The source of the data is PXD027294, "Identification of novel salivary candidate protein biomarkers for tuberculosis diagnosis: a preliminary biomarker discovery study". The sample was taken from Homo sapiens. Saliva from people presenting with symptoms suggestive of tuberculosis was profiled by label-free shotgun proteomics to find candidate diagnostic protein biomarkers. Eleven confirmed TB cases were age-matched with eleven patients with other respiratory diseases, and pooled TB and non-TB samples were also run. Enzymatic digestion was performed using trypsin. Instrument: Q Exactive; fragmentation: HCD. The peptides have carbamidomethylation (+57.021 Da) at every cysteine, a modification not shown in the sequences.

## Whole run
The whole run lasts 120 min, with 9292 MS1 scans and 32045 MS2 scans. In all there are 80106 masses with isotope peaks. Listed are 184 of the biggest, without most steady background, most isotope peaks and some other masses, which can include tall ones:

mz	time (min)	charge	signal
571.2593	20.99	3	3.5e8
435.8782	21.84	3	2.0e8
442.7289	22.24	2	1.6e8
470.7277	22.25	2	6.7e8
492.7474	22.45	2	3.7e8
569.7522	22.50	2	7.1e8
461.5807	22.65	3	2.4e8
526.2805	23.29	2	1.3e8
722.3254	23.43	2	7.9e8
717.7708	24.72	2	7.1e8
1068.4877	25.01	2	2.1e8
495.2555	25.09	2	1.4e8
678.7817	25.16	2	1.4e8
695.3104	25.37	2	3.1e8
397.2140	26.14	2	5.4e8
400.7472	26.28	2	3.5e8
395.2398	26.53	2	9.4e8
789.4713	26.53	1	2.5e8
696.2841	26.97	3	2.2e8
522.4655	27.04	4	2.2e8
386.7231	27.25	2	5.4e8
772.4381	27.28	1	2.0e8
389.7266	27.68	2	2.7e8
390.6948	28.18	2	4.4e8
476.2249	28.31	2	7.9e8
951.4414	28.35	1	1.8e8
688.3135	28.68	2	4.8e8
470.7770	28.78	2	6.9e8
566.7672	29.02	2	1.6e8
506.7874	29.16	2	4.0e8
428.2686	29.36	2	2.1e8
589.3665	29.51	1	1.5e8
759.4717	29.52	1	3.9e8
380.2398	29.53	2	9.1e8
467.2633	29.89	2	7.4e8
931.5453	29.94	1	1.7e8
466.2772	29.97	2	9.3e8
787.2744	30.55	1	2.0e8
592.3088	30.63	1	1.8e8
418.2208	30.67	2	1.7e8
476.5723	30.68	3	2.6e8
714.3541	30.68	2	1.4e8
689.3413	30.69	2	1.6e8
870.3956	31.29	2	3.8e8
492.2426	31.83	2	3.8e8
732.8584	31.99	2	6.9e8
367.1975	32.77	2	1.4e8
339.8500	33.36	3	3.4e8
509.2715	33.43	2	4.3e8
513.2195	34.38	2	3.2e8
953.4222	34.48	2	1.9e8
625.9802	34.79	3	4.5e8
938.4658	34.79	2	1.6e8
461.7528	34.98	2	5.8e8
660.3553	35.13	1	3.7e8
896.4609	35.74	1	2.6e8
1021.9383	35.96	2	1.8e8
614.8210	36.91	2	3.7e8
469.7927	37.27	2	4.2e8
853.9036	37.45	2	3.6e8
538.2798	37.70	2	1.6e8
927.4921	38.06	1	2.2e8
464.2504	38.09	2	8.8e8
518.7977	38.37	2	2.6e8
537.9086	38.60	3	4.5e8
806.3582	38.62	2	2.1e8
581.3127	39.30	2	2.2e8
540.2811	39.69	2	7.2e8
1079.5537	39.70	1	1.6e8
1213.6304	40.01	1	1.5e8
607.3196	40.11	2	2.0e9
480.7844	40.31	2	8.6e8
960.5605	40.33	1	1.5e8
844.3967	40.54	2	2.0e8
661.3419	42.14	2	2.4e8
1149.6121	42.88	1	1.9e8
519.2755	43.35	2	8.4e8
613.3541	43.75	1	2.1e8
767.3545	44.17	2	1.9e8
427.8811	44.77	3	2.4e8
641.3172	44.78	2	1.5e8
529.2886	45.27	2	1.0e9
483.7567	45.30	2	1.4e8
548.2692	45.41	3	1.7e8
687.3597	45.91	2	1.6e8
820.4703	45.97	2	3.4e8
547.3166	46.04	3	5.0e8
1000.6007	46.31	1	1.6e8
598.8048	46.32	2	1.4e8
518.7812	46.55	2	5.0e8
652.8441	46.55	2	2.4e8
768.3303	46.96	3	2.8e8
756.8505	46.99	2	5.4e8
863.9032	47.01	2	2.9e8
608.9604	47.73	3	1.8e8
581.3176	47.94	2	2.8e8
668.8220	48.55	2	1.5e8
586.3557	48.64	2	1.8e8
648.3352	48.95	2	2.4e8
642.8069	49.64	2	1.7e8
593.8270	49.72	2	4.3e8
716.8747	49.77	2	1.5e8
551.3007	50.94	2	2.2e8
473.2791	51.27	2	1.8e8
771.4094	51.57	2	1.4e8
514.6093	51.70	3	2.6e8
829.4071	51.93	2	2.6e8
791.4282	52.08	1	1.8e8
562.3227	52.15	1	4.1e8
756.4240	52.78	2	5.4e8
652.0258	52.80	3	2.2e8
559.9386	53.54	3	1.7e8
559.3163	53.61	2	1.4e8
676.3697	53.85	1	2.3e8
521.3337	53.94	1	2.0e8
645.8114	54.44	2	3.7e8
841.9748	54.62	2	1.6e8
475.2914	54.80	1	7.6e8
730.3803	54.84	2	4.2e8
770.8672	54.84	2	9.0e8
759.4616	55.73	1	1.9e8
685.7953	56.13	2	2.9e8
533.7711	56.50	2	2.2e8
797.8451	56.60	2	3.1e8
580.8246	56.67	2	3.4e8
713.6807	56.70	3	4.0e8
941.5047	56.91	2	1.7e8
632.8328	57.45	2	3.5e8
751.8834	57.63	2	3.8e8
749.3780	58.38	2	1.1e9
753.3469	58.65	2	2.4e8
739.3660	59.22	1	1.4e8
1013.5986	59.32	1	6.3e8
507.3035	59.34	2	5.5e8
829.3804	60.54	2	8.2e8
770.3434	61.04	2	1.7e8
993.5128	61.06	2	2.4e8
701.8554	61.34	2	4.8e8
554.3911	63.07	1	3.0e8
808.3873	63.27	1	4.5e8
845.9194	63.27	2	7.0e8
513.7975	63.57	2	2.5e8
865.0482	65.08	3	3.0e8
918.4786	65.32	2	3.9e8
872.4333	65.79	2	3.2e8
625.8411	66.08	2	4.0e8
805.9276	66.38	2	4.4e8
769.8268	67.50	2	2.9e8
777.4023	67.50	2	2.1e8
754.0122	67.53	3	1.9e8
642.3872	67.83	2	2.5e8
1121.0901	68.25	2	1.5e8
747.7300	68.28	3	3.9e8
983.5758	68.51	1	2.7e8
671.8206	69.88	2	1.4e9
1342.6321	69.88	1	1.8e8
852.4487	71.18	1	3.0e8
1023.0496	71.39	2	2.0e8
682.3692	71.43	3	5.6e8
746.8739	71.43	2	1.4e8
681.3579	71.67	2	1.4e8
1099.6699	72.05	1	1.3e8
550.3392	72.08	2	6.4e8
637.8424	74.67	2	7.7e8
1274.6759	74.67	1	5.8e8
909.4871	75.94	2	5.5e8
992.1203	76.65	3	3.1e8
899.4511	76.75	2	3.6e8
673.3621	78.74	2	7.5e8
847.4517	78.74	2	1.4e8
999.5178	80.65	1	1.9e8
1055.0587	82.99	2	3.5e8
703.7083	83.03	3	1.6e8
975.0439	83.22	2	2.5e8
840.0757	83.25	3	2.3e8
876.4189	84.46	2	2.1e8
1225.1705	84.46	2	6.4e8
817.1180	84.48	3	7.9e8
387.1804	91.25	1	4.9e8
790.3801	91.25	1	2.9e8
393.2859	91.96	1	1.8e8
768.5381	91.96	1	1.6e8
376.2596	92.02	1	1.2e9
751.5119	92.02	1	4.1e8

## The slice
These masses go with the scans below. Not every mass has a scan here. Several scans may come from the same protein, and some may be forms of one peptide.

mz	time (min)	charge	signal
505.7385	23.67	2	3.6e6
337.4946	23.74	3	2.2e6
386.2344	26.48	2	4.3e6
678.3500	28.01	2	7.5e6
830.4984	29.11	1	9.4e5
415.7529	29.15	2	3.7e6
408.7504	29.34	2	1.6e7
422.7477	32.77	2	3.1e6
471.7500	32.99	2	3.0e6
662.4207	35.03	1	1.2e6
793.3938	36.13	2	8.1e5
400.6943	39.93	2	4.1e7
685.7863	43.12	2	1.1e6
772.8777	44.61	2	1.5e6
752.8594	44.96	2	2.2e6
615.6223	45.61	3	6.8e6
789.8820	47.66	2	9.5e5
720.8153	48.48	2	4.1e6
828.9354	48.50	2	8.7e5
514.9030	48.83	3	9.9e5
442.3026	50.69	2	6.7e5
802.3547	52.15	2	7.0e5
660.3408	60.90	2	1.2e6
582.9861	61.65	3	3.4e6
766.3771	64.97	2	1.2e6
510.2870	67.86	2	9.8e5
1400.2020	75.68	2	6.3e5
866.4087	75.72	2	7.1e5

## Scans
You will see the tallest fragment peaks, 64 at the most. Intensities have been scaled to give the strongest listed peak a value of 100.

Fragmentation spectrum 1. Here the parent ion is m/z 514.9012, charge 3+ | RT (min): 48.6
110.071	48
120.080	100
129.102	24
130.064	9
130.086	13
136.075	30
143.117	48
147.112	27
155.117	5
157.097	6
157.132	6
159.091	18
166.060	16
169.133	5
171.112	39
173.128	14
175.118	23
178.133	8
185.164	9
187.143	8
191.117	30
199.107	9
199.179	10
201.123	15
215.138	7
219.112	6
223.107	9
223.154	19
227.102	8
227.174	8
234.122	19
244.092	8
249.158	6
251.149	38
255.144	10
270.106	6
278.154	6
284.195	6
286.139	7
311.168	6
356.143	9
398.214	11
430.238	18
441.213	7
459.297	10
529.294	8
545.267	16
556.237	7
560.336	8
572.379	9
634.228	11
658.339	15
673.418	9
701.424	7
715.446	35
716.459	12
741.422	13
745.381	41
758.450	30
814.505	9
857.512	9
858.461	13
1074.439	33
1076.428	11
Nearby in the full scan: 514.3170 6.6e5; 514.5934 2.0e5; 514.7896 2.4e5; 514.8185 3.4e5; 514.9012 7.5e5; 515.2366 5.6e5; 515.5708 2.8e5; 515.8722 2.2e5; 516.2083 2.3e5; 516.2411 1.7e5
Top candidate: AFLHPEEYDYMK (confidence 90%)
From: Calumenin (CALU, O43852)
Fragment matches: 147.112: y1, 278.154: y2, 441.213: y3, 556.237: y4, 1074.439: y8, 219.112: b2, 129.102: y1-H2O, 130.086: y1-NH3, 191.117: a2, 356.143: PEE internal, 398.214: FLH internal, 634.228: PEEYD internal, 110.071: H immonium, 120.080: F immonium, 136.075: Y immonium

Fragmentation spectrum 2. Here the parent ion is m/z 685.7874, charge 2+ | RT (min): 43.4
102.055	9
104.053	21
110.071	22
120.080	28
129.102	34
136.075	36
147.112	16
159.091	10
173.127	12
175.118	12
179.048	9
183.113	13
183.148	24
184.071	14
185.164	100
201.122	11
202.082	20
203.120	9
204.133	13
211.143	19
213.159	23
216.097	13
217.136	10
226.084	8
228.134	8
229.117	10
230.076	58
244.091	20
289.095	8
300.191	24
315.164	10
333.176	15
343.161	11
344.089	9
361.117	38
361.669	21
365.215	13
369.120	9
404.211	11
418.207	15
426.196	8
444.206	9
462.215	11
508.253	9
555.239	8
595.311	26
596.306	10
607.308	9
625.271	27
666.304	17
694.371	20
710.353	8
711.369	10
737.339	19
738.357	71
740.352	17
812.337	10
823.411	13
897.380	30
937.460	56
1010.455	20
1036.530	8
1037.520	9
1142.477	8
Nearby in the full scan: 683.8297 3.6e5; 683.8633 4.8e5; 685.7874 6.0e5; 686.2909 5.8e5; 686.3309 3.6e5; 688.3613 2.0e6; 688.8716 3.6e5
Top candidate: NDMLCAGFEEGK (confidence 99%)
From: Serine protease 27 (PRSS27, Q9BQR3)
Fragment matches: 147.112: y1, 204.133: y2, 333.176: y3, 462.215: y4, 666.304: y6, 737.339: y7, 897.380: y8, 1010.455: y9, 230.076: b2, 361.117: b3, 129.102: y1-H2O, 315.164: y3-H2O, 444.206: y4-H2O, 344.089: b3-NH3, 202.082: a2, 289.095: CAG internal, 102.055: E immonium, 104.053: M immonium, 120.080: F immonium

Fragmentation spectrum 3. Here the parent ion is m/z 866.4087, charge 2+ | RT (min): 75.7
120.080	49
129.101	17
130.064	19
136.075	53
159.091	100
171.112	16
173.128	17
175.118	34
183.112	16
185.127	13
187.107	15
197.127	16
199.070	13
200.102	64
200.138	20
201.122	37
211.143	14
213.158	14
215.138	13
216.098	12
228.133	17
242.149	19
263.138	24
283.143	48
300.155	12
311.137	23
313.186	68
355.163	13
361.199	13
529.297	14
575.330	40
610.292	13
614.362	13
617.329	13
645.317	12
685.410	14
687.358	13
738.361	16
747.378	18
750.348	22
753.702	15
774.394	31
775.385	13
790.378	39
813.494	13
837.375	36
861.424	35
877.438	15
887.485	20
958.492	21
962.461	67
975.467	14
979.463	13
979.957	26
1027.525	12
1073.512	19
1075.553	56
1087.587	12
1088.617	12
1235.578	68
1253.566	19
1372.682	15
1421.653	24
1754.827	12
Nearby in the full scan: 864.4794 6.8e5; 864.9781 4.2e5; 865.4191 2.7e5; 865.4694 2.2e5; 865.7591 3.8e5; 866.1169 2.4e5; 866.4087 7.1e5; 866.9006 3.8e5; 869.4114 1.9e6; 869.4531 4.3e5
Top candidate: FYWCLTNGDTLWR (confidence 90%)
From: Polymeric immunoglobulin receptor (PIGR, P01833)
Fragment matches: 175.118: y1, 361.199: y2, 575.330: y4, 747.378: y6, 861.424: y7, 962.461: y8, 1075.553: y9, 1235.578: y10, 1421.653: y11, 311.137: b2, 283.143: a2, 120.080: F immonium, 136.075: Y immonium, 159.091: W immonium

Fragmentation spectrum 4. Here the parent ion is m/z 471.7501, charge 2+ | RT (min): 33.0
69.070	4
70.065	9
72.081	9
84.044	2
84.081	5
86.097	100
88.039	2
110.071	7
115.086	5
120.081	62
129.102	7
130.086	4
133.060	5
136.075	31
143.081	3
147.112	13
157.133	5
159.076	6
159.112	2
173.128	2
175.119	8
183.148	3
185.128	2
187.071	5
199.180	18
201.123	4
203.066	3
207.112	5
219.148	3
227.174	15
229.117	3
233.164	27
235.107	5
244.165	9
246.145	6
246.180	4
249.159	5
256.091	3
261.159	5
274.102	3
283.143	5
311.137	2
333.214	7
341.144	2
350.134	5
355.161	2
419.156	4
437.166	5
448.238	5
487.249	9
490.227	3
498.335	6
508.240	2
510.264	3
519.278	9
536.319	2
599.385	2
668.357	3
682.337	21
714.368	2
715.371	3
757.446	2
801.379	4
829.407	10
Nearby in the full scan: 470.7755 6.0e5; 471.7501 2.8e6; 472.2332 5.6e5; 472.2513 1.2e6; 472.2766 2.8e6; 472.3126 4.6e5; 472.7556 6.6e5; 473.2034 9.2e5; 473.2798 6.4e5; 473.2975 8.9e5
Top candidate: LIEYYKN (confidence 55%)
From: Glucosamine-6-phosphate deaminase 1 (GNPDA1, P46926), if the peptide is right
Fragment matches: 133.060: y1, 261.159: y2, 829.407: y6, 227.174: b2, 519.278: b4, 682.337: b5, 199.180: a2, 84.044: E-H2O immonium, 84.081: K-NH3 immonium, 86.097: L/I immonium, 136.075: Y immonium

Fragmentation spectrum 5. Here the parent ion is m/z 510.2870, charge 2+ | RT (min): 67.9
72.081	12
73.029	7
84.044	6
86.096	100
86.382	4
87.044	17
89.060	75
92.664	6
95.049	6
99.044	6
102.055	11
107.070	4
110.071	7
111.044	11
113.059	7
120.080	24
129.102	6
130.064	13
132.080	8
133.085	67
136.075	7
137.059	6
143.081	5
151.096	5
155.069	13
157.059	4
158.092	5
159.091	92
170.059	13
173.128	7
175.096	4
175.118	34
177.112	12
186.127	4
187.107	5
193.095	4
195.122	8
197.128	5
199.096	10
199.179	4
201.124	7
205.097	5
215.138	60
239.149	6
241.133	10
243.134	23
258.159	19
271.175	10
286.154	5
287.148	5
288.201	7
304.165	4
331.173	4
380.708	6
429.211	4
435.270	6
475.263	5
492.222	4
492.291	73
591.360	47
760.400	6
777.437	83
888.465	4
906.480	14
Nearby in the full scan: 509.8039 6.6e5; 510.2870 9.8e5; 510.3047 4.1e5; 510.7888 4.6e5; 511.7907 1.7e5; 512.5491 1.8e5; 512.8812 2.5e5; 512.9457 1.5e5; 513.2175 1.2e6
Top candidate: LEWVGFIR (confidence 99%)
From: Immunoglobulin heavy variable 3-49 (IGHV3-49, A0A0A0MS15)
Fragment matches: 175.118: y1, 288.201: y2, 435.270: y3, 492.291: y4, 591.360: y5, 777.437: y6, 906.480: y7, 243.134: b2, 429.211: b3, 158.092: y1-NH3, 271.175: y2-NH3, 475.263: y4-NH3, 380.708: y6-NH3²⁺, 888.465: y7-H2O, 215.138: a2, 205.097: GF internal, 258.159: WV-CO internal, 286.154: WV internal, 304.165: VGF internal, 72.081: V immonium, 84.044: E-H2O immonium, 86.096: L/I immonium, 102.055: E immonium, 120.080: F immonium, 159.091: W immonium

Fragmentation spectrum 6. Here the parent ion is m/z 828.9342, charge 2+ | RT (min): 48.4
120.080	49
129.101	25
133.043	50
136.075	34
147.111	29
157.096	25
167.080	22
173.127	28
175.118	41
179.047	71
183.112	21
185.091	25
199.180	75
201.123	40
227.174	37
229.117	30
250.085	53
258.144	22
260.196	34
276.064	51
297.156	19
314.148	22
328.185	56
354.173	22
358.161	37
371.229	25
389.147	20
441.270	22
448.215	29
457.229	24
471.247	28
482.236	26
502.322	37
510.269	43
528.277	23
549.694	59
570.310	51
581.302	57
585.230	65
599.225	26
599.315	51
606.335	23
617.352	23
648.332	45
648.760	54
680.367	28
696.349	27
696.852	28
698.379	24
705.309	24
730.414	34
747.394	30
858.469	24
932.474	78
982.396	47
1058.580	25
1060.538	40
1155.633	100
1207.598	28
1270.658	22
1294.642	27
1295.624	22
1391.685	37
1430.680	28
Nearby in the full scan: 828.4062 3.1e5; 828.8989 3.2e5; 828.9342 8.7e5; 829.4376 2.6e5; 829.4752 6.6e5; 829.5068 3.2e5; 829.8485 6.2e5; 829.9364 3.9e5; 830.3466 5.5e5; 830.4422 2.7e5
Top candidate: ILCDPSIQNQIVEK (confidence 99%)
From: Aldehyde dehydrogenase, dimeric NADP-preferring (ALDH3A1, P30838)
Fragment matches: 147.111: y1, 730.414: y6, 858.469: y7, 1058.580: y9, 1155.633: y10, 1270.658: y11, 1430.680: y12, 227.174: b2, 129.101: y1-H2O, 258.144: y2-H2O, 199.180: a2, 133.043: C(cam) immonium

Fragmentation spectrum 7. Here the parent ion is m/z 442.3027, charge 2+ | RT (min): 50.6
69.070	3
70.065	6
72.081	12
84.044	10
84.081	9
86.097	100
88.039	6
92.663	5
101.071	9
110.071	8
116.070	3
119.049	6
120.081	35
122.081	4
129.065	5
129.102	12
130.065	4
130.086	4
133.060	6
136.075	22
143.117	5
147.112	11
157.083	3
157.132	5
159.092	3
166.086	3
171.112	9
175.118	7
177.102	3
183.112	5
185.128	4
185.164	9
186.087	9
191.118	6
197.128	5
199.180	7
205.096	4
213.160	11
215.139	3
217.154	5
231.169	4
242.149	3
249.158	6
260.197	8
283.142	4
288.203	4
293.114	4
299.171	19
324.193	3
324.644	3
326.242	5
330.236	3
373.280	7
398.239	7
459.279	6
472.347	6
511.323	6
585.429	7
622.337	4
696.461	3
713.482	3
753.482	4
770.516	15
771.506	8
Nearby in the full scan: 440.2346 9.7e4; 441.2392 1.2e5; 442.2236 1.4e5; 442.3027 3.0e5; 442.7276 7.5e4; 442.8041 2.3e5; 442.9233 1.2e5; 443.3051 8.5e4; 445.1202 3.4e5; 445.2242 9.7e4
Top candidate: IGQIVLLK (confidence 99%)
From: WD repeat-containing protein 1 (WDR1, O75083)
Fragment matches: 147.112: y1, 260.197: y2, 373.280: y3, 472.347: y4, 585.429: y5, 770.516: y7, 171.112: b2, 299.171: b3, 511.323: b5, 129.102: y1-H2O, 130.086: y1-NH3, 696.461: y6-NH3, 753.482: y7-NH3, 143.117: a2, 185.164: IV-CO internal, 186.087: GQ internal, 213.160: IV internal, 242.149: QI internal, 326.242: IVL internal, 398.239: GQIV internal, 72.081: V immonium, 84.044: Q-NH3 immonium, 84.081: K-NH3 immonium, 86.097: L/I immonium, 101.071: Q immonium

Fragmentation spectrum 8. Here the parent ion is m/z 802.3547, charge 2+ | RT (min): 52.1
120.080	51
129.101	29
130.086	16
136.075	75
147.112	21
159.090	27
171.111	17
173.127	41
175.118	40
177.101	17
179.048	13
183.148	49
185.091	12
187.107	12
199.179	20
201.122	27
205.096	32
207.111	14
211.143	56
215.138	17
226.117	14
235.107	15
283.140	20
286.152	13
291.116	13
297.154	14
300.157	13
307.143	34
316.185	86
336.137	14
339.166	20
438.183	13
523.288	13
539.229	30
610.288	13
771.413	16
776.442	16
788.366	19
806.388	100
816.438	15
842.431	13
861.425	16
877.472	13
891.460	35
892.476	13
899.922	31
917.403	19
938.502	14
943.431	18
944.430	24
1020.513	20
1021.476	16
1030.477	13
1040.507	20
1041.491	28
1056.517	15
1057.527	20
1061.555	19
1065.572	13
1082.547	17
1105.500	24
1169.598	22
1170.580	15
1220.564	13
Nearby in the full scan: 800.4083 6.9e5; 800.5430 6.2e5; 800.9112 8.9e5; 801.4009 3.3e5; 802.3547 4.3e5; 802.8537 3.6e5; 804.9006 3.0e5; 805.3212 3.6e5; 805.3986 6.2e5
Top candidate: GFMYGNQPGLTMCK (confidence 99%)
From: Ceruloplasmin (CP, P00450)
Fragment matches: 147.112: y1, 307.143: y2, 438.183: y3, 539.229: y4, 806.388: y7, 1105.500: y10, 205.096: b2, 336.137: b3, 129.101: y1-H2O, 130.086: y1-NH3, 1030.477: y9-H2O, 177.101: a2, 283.140: QPG internal, 120.080: F immonium, 136.075: Y immonium

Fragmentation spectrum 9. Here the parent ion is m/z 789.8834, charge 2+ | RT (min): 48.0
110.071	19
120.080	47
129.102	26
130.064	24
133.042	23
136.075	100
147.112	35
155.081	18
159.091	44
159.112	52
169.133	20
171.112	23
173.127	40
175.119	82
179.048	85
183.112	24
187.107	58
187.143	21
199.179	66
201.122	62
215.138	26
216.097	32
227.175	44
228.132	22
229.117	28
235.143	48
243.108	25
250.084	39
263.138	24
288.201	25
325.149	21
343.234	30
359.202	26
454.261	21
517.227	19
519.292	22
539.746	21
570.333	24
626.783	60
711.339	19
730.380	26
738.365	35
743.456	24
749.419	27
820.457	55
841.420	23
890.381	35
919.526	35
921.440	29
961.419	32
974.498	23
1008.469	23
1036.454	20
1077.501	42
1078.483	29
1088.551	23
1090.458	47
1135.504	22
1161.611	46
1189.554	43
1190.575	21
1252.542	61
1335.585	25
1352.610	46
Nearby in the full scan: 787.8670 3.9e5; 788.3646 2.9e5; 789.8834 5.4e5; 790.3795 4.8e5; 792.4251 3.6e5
Top candidate: LIYVEAEQVEDDR (confidence 85%)
From: Puromycin-sensitive aminopeptidase (NPEPPS, P55786)
Fragment matches: 175.119: y1, 890.381: y7, 961.419: y8, 1090.458: y9, 227.175: b2, 199.179: a2, 136.075: Y immonium

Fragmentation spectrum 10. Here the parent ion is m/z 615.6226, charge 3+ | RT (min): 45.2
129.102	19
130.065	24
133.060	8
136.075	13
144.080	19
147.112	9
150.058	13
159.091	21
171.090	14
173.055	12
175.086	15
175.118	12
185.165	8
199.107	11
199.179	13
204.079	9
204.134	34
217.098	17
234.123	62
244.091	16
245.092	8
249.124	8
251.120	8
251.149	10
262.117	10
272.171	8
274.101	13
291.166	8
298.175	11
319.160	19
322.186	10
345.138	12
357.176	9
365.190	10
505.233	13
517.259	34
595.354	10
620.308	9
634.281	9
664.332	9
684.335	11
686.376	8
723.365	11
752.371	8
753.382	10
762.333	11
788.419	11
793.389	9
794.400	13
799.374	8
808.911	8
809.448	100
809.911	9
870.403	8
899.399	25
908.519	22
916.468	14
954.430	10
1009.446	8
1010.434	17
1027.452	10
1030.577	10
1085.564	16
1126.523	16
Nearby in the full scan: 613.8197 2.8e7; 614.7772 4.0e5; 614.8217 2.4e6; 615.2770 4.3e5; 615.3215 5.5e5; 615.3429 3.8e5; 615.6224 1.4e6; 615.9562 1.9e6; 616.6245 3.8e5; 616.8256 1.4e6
Top candidate: NFTDGALVQHQEWDGK (confidence 99%)
From: Fatty acid-binding protein 5 (FABP5, Q01469) (or a close relative)
Fragment matches: 147.112: y1, 204.134: y2, 319.160: y3, 505.233: y4, 634.281: y5, 762.333: y6, 899.399: y7, 1027.452: y8, 1126.523: y9, 620.308: y10²⁺, 684.335: y12²⁺, 262.117: b2, 129.102: y1-H2O, 1009.446: y8-H2O, 1010.434: y8-NH3, 245.092: b2-NH3, 234.123: a2, 244.091: DGA internal, 274.101: TDG internal, 345.138: TDGA internal, 357.176: DGAL internal, 365.190: VQH internal, 159.091: W immonium

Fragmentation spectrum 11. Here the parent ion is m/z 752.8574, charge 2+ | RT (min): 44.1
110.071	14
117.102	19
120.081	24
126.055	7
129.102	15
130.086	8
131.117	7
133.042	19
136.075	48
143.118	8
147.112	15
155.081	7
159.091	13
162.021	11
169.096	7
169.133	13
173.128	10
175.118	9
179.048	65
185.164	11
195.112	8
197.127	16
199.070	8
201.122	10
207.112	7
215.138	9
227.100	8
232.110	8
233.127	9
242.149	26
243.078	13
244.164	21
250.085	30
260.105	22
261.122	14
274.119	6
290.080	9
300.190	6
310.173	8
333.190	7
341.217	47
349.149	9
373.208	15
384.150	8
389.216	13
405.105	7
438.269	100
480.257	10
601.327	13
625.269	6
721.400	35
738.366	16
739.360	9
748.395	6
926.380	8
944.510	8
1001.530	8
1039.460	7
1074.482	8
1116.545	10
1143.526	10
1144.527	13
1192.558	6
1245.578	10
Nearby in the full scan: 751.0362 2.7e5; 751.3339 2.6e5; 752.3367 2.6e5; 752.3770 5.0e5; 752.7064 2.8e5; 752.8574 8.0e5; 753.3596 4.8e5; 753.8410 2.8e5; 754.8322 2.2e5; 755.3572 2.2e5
Top candidate: VCEDGPVFYPPPK (confidence 99%)
From: Ribonuclease T2 (RNASET2, O00584)
Fragment matches: 147.112: y1, 244.164: y2, 341.217: y3, 438.269: y4, 601.327: y5, 748.395: y6, 260.105: b2, 129.102: y1-H2O, 130.086: y1-NH3, 232.110: a2, 405.105: CED internal, 120.081: F immonium, 133.042: C(cam) immonium, 136.075: Y immonium

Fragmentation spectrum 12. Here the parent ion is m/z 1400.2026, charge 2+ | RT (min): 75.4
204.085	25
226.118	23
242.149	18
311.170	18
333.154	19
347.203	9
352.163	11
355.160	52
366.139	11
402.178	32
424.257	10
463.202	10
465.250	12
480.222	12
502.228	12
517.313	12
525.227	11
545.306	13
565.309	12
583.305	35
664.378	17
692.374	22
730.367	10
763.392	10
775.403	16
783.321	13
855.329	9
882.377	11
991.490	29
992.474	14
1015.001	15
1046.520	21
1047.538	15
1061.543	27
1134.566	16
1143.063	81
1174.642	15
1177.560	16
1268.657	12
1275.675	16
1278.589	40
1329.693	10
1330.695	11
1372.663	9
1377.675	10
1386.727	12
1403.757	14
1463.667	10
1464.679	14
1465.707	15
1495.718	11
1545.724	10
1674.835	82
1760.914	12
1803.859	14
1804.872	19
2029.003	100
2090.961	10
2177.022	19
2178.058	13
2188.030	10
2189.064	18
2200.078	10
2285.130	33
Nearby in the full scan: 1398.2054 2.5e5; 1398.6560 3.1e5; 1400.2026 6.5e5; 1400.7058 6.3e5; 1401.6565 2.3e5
Top candidate: IQCLPPSQDEEVQTIGQIELCLTK (confidence 90%)
From: Ribonuclease T2 (RNASET2, O00584)
Fragment matches: 763.392: y6, 1061.543: y9, 1174.642: y10, 1275.675: y11, 1403.757: y12, 1760.914: y15, 2188.030: y19, 2285.130: y20, 1143.063: y20²⁺, 242.149: b2, 402.178: b3, 1386.727: y12-NH3, 1134.566: y20-NH3²⁺, 525.227: PPSQD internal

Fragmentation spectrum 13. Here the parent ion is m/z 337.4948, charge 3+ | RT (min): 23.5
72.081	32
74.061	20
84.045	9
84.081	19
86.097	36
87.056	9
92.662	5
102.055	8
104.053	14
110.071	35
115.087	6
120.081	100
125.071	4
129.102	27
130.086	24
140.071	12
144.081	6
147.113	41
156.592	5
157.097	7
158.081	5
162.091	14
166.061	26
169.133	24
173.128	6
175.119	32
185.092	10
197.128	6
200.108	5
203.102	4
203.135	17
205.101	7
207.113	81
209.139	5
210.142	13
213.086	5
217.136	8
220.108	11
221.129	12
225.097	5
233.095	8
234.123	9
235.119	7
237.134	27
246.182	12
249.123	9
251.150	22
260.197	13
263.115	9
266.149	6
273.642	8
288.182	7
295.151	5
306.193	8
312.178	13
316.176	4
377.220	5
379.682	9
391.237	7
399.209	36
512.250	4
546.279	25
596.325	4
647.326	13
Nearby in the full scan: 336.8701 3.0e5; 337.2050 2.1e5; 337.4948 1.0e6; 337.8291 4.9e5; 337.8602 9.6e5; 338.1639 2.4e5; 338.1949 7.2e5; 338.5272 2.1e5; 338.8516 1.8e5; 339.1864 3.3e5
Top candidate: SFETFSHR (confidence 99%)
From: Aldehyde dehydrogenase, dimeric NADP-preferring (ALDH3A1, P30838)
Fragment matches: 175.119: y1, 312.178: y2, 156.592: y2²⁺, 399.209: y3, 200.108: y3²⁺, 546.279: y4, 273.642: y4²⁺, 647.326: y5, 295.151: y2-NH3, 379.682: y6-H2O²⁺, 207.113: a2, 74.061: T immonium, 84.045: E-H2O immonium, 102.055: E immonium, 110.071: H immonium, 120.081: F immonium

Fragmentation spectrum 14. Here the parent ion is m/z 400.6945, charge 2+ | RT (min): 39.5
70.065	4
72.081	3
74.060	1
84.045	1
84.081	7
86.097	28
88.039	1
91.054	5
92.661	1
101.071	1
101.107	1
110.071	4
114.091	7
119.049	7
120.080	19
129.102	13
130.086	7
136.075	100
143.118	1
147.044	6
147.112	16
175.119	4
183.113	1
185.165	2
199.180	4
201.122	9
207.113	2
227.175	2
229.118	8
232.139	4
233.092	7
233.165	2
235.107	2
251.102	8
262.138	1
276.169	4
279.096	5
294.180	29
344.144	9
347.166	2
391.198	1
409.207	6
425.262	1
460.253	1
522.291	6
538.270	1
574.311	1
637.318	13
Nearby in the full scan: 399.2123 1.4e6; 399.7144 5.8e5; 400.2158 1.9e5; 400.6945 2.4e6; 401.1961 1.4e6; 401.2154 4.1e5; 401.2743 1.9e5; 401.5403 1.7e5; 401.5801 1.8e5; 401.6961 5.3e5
Top candidate: YDLFVGS (confidence 55%)
From: Calumenin (CALU, O43852), if the peptide is right
Fragment matches: 262.138: y3, 409.207: y4, 522.291: y5, 637.318: y6, 279.096: b2, 88.039: y1-H2O, 391.198: y4-H2O, 251.102: a2, 201.122: DL-CO internal, 229.118: DL internal, 72.081: V immonium, 86.097: L/I immonium, 120.080: F immonium, 136.075: Y immonium

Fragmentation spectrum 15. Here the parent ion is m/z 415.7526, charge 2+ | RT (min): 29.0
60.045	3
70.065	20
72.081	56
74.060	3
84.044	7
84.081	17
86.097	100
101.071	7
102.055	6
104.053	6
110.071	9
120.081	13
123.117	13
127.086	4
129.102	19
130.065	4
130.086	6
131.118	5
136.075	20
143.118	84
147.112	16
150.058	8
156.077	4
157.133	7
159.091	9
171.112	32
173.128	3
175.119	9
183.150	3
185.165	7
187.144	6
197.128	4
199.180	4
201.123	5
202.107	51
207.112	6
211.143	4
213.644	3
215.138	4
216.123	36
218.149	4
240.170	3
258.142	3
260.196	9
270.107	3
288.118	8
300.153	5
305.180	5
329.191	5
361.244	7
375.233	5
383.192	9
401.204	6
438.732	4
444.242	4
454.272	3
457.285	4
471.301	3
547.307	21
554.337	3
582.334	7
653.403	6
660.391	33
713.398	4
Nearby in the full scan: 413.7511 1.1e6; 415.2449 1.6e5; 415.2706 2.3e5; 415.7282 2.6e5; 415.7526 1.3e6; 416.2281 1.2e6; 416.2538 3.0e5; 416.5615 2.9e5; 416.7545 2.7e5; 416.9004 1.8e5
Top candidate: AVLGETLK (confidence 98%)
From: Polymeric immunoglobulin receptor (PIGR, P01833)
Fragment matches: 147.112: y1, 260.196: y2, 361.244: y3, 547.307: y5, 660.391: y6, 171.112: b2, 129.102: y1-H2O, 130.086: y1-NH3, 143.118: a2, 187.144: TL-CO internal, 197.128: TL-H2O internal, 215.138: TL internal, 270.107: GET-H2O internal, 288.118: GET internal, 300.153: LGE internal, 401.204: LGET internal, 72.081: V immonium, 74.060: T immonium, 84.044: E-H2O immonium, 84.081: K-NH3 immonium, 86.097: L/I immonium, 102.055: E immonium

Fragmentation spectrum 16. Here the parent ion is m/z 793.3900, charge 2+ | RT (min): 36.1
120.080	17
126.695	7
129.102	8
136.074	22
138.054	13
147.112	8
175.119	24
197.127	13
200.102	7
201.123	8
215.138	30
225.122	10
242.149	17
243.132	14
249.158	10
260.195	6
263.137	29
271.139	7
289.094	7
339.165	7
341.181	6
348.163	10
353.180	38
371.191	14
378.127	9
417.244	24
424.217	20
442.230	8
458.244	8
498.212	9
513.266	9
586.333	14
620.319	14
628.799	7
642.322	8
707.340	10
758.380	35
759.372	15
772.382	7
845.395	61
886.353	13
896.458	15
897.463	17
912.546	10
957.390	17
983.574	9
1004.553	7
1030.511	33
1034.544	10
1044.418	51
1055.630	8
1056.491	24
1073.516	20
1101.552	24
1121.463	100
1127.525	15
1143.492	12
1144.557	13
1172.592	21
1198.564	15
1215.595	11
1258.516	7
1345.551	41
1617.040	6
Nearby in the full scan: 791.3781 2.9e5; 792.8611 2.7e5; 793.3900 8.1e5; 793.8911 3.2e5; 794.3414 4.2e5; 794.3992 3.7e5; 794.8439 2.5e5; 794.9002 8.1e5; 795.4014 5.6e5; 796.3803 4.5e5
Top candidate: ELQAAGK[Carbamyl]SPEDLER (confidence 90%)
From: Glucose-6-phosphate isomerase (GPI, P06744)
Fragment matches: 175.119: y1, 417.244: y3, 845.395: y7, 1073.516: y9, 1144.557: y10, 1215.595: y11, 243.132: b2, 371.191: b3, 442.230: b4, 513.266: b5, 1056.491: y9-NH3, 1127.525: y10-NH3, 1198.564: y11-NH3, 225.122: b2-H2O, 353.180: b3-H2O, 424.217: b4-H2O, 215.138: a2, 200.102: AAG internal, 271.139: QAA internal

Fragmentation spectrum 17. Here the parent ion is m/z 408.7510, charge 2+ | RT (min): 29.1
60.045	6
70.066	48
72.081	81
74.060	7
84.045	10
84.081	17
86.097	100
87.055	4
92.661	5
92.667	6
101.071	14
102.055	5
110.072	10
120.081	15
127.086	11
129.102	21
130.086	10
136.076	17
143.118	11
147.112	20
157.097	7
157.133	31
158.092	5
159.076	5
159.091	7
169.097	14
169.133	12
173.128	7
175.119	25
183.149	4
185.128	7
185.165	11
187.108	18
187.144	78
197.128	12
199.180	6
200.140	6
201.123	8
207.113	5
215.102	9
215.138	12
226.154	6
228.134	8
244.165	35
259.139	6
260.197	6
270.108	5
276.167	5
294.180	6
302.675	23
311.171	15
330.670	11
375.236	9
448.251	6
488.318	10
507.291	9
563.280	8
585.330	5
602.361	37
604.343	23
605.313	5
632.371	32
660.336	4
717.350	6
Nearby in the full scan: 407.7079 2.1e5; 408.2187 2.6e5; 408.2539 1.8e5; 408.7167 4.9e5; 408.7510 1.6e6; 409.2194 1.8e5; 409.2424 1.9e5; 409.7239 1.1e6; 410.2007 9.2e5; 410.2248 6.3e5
Top candidate: TLNSLLR (confidence 45%); TLIDKAR (confidence 45%)
The fragments do not clearly separate these candidates.
From: Protein bicaudal D homolog 2 (BICD2, Q8TD16), if the peptide is right
Fragment matches for the first candidate: 175.119: y1, 488.318: y4, 602.361: y5, 215.138: b2, 158.092: y1-NH3, 585.330: y5-NH3, 197.128: b2-H2O, 311.171: b3-H2O, 74.060: a1, 187.144: a2, 60.045: S immonium, 86.097: L/I immonium, 87.055: N immonium

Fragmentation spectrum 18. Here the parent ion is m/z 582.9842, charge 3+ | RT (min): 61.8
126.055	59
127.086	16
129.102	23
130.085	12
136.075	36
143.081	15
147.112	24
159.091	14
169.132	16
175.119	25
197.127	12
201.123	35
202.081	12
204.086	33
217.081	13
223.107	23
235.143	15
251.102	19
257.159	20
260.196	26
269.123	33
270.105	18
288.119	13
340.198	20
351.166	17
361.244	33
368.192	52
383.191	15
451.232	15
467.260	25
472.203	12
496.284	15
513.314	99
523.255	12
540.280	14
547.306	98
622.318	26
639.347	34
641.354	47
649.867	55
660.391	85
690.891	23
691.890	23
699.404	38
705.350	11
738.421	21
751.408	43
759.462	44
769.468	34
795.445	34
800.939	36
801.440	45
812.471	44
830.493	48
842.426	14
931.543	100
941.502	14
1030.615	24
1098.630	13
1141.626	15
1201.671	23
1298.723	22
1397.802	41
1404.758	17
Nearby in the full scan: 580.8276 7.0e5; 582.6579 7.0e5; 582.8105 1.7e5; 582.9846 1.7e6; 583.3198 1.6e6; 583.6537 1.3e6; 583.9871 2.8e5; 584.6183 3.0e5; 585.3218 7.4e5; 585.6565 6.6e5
Top candidate: ADLDGVGVKALLETSEK via the M+2 peak (confidence 40%)
From: Pro-epidermal growth factor (EGF, P01133), if the peptide is right
Fragment matches: 147.112: y1, 472.203: b5, 641.354: b13²⁺, 691.890: b14²⁺, 129.102: y1-H2O, 130.085: y1-NH3, 801.440: y7-H2O

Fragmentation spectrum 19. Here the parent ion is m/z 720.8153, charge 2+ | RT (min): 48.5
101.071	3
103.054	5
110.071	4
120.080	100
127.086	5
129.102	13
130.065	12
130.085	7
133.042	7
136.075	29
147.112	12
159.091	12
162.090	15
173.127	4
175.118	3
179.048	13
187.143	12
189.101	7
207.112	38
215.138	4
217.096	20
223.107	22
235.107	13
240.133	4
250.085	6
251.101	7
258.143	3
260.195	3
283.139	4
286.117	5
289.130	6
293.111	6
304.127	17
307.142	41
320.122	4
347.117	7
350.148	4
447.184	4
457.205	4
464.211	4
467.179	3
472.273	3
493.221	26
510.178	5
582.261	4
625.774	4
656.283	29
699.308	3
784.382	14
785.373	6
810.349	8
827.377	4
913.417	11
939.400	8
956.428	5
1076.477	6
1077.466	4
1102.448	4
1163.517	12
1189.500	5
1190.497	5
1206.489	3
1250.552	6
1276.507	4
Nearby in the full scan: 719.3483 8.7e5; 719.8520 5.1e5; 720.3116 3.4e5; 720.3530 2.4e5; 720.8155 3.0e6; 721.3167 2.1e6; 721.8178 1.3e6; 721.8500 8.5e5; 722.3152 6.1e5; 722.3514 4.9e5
Top candidate: unassigned

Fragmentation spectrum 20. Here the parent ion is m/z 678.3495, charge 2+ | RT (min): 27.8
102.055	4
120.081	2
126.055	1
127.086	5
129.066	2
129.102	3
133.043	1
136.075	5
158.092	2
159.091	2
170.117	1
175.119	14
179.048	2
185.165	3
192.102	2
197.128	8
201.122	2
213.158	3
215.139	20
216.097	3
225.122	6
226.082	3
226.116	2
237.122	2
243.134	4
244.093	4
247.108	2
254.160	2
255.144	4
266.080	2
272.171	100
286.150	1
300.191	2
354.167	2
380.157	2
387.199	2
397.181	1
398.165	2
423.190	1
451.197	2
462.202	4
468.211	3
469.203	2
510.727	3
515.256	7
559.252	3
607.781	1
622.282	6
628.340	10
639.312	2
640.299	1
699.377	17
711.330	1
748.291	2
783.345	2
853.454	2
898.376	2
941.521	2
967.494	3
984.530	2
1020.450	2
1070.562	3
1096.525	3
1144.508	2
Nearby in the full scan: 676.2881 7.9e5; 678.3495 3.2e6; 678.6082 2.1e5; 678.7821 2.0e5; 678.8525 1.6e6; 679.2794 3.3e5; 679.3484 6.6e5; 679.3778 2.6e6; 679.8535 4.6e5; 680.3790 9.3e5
Top candidate: EIENK[Carbamyl]AIQDPR (confidence 90%)
From: Polymeric immunoglobulin receptor (PIGR, P01833)
Fragment matches: 175.119: y1, 272.171: y2, 387.199: y3, 515.256: y4, 628.340: y5, 699.377: y6, 243.134: b2, 158.092: y1-NH3, 254.160: y2-H2O, 255.144: y2-NH3, 853.454: y7-NH3, 967.494: y8-NH3, 225.122: b2-H2O, 354.167: b3-H2O, 468.211: b4-H2O, 639.312: b5-H2O, 640.299: b5-NH3, 711.330: b6-NH3, 102.055: a1, 215.139: a2, 216.097: EN-CO internal, 226.082: EN-H2O internal, 244.093: EN internal, 286.150: NK[Carbamyl] internal

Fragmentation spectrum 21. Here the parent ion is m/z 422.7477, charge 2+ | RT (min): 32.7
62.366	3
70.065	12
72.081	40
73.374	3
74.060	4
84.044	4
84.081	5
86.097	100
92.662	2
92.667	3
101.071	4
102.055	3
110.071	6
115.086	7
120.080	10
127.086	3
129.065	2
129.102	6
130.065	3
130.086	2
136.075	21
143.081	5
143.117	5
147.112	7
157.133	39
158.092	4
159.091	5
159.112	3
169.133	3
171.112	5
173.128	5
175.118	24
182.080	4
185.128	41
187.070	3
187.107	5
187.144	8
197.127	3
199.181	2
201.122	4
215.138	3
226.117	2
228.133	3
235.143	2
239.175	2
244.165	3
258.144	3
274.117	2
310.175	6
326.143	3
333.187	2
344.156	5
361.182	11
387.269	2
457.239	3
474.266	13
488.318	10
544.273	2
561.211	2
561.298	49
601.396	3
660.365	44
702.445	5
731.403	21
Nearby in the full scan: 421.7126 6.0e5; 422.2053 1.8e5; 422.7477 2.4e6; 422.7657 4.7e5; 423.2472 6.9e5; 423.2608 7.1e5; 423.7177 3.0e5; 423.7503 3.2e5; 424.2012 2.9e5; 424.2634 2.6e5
Top candidate: LAVSLGER (confidence 99%)
From: Immunoglobulin kappa variable 4-1 (IGKV4-1, P06312)
Fragment matches: 175.118: y1, 361.182: y3, 474.266: y4, 561.298: y5, 660.365: y6, 731.403: y7, 185.128: b2, 158.092: y1-NH3, 344.156: y3-NH3, 457.239: y4-NH3, 544.273: y5-NH3, 157.133: a2, 143.117: AV-CO internal, 159.112: VS-CO internal, 171.112: AV internal, 173.128: SL-CO internal, 187.070: GE internal, 187.107: VS internal, 201.122: SL internal, 258.144: AVS internal, 72.081: V immonium, 84.044: E-H2O immonium, 86.097: L/I immonium, 102.055: E immonium

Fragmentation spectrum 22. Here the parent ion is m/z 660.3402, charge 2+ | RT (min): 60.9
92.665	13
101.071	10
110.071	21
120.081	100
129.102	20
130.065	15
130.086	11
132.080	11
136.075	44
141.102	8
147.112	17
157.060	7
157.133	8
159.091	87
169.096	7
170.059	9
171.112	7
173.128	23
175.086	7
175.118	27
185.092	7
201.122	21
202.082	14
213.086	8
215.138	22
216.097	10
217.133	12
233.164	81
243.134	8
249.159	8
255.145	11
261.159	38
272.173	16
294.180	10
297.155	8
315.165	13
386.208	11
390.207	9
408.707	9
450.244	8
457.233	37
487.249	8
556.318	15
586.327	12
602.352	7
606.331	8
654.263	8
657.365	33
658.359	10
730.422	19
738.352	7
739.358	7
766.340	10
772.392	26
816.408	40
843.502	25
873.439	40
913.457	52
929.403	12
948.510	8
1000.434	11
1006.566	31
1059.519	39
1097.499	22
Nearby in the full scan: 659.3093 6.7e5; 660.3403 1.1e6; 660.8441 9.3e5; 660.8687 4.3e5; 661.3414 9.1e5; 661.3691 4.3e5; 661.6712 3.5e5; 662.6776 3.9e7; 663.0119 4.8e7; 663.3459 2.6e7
Top candidate: LFWTDTGINPR (confidence 99%)
From: Pro-epidermal growth factor (EGF, P01133)
Fragment matches: 175.118: y1, 272.173: y2, 556.318: y5, 657.365: y6, 772.392: y7, 873.439: y8, 1059.519: y9, 261.159: b2, 255.145: y2-NH3, 233.164: a2, 171.112: GI internal, 120.081: F immonium, 159.091: W immonium

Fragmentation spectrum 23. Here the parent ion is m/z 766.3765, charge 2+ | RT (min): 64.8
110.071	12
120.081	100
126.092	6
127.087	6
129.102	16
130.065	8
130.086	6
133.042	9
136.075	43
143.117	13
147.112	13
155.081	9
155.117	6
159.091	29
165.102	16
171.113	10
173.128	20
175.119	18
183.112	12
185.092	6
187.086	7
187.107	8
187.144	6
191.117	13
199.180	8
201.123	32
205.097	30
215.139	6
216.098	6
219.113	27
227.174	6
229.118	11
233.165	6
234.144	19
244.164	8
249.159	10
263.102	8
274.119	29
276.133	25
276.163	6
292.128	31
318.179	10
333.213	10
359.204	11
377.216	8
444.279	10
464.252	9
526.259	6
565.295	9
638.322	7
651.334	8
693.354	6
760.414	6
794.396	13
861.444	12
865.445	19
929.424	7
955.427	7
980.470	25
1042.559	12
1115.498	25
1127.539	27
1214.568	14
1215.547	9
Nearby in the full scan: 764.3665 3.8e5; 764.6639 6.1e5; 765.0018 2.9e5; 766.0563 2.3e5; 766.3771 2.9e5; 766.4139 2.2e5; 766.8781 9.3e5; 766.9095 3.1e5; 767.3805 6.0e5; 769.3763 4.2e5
Top candidate: AFVVGEYDFVETR (confidence 99%)
From: Puromycin-sensitive aminopeptidase (NPEPPS, P55786) (or a close relative)
Fragment matches: 175.119: y1, 276.163: y2, 1115.498: y9, 1214.568: y10, 219.113: b2, 318.179: b3, 1127.539: b10, 191.117: a2, 120.081: F immonium, 136.075: Y immonium

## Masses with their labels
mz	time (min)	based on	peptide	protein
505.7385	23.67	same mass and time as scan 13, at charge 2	SFETFSHR	ALDH3A1
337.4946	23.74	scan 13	SFETFSHR	ALDH3A1
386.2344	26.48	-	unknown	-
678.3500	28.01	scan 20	EIENK[Carbamyl]AIQDPR	PIGR
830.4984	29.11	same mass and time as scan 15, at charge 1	AVLGETLK	PIGR
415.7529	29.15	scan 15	AVLGETLK	PIGR
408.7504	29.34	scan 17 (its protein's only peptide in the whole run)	TLNSLLR (only a guess)	BICD2, if the peptide is right (rests on one peptide)
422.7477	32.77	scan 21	LAVSLGER	IGKV4-1
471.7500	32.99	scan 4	LIEYYKN (uncertain)	GNPDA1, if the peptide is right
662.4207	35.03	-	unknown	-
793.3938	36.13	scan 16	ELQAAGK[Carbamyl]SPEDLER	GPI
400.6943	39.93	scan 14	YDLFVGS (uncertain)	CALU, if the peptide is right
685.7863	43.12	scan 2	NDMLCAGFEEGK	PRSS27
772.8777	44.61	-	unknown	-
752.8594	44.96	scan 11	VCEDGPVFYPPPK	RNASET2
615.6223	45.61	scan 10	NFTDGALVQHQEWDGK	FABP5 (or a close relative)
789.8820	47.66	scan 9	LIYVEAEQVEDDR	NPEPPS
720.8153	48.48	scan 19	unknown	-
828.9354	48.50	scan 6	ILCDPSIQNQIVEK	ALDH3A1
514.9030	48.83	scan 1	AFLHPEEYDYMK	CALU
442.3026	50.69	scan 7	IGQIVLLK	WDR1
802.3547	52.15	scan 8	GFMYGNQPGLTMCK	CP
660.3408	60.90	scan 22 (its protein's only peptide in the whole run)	LFWTDTGINPR	EGF (rests on one peptide)
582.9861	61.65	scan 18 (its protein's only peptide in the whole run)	ADLDGVGVKALLETSEK via the M+2 peak (only a guess)	EGF, if the peptide is right (rests on one peptide)
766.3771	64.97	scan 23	AFVVGEYDFVETR	NPEPPS (or a close relative)
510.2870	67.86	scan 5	LEWVGFIR	IGHV3-49
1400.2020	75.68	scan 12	IQCLPPSQDEEVQTIGQIELCLTK	RNASET2
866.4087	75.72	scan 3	FYWCLTNGDTLWR	PIGR

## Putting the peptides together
- Scans 3, 15 and 20: 3 peptides of Polymeric immunoglobulin receptor (PIGR, P01833). These scans cover residues 438-450, 472-479 and 593-603 of its 764 residues.
- Scans 6 and 13: 2 peptides of Aldehyde dehydrogenase, dimeric NADP-preferring (ALDH3A1, P30838). These scans cover residues 250-263 and 418-425 of its 453 residues.
- Scans 9 and 23: 2 peptides of Puromycin-sensitive aminopeptidase (NPEPPS, P55786). These scans cover residues 247-259 and 505-517 of its 919 residues. 1 of the peptides could also come from a close relative.
- Scans 11 and 12: 2 peptides of Ribonuclease T2 (RNASET2, O00584). These scans cover residues 182-205 and 240-252 of its 256 residues.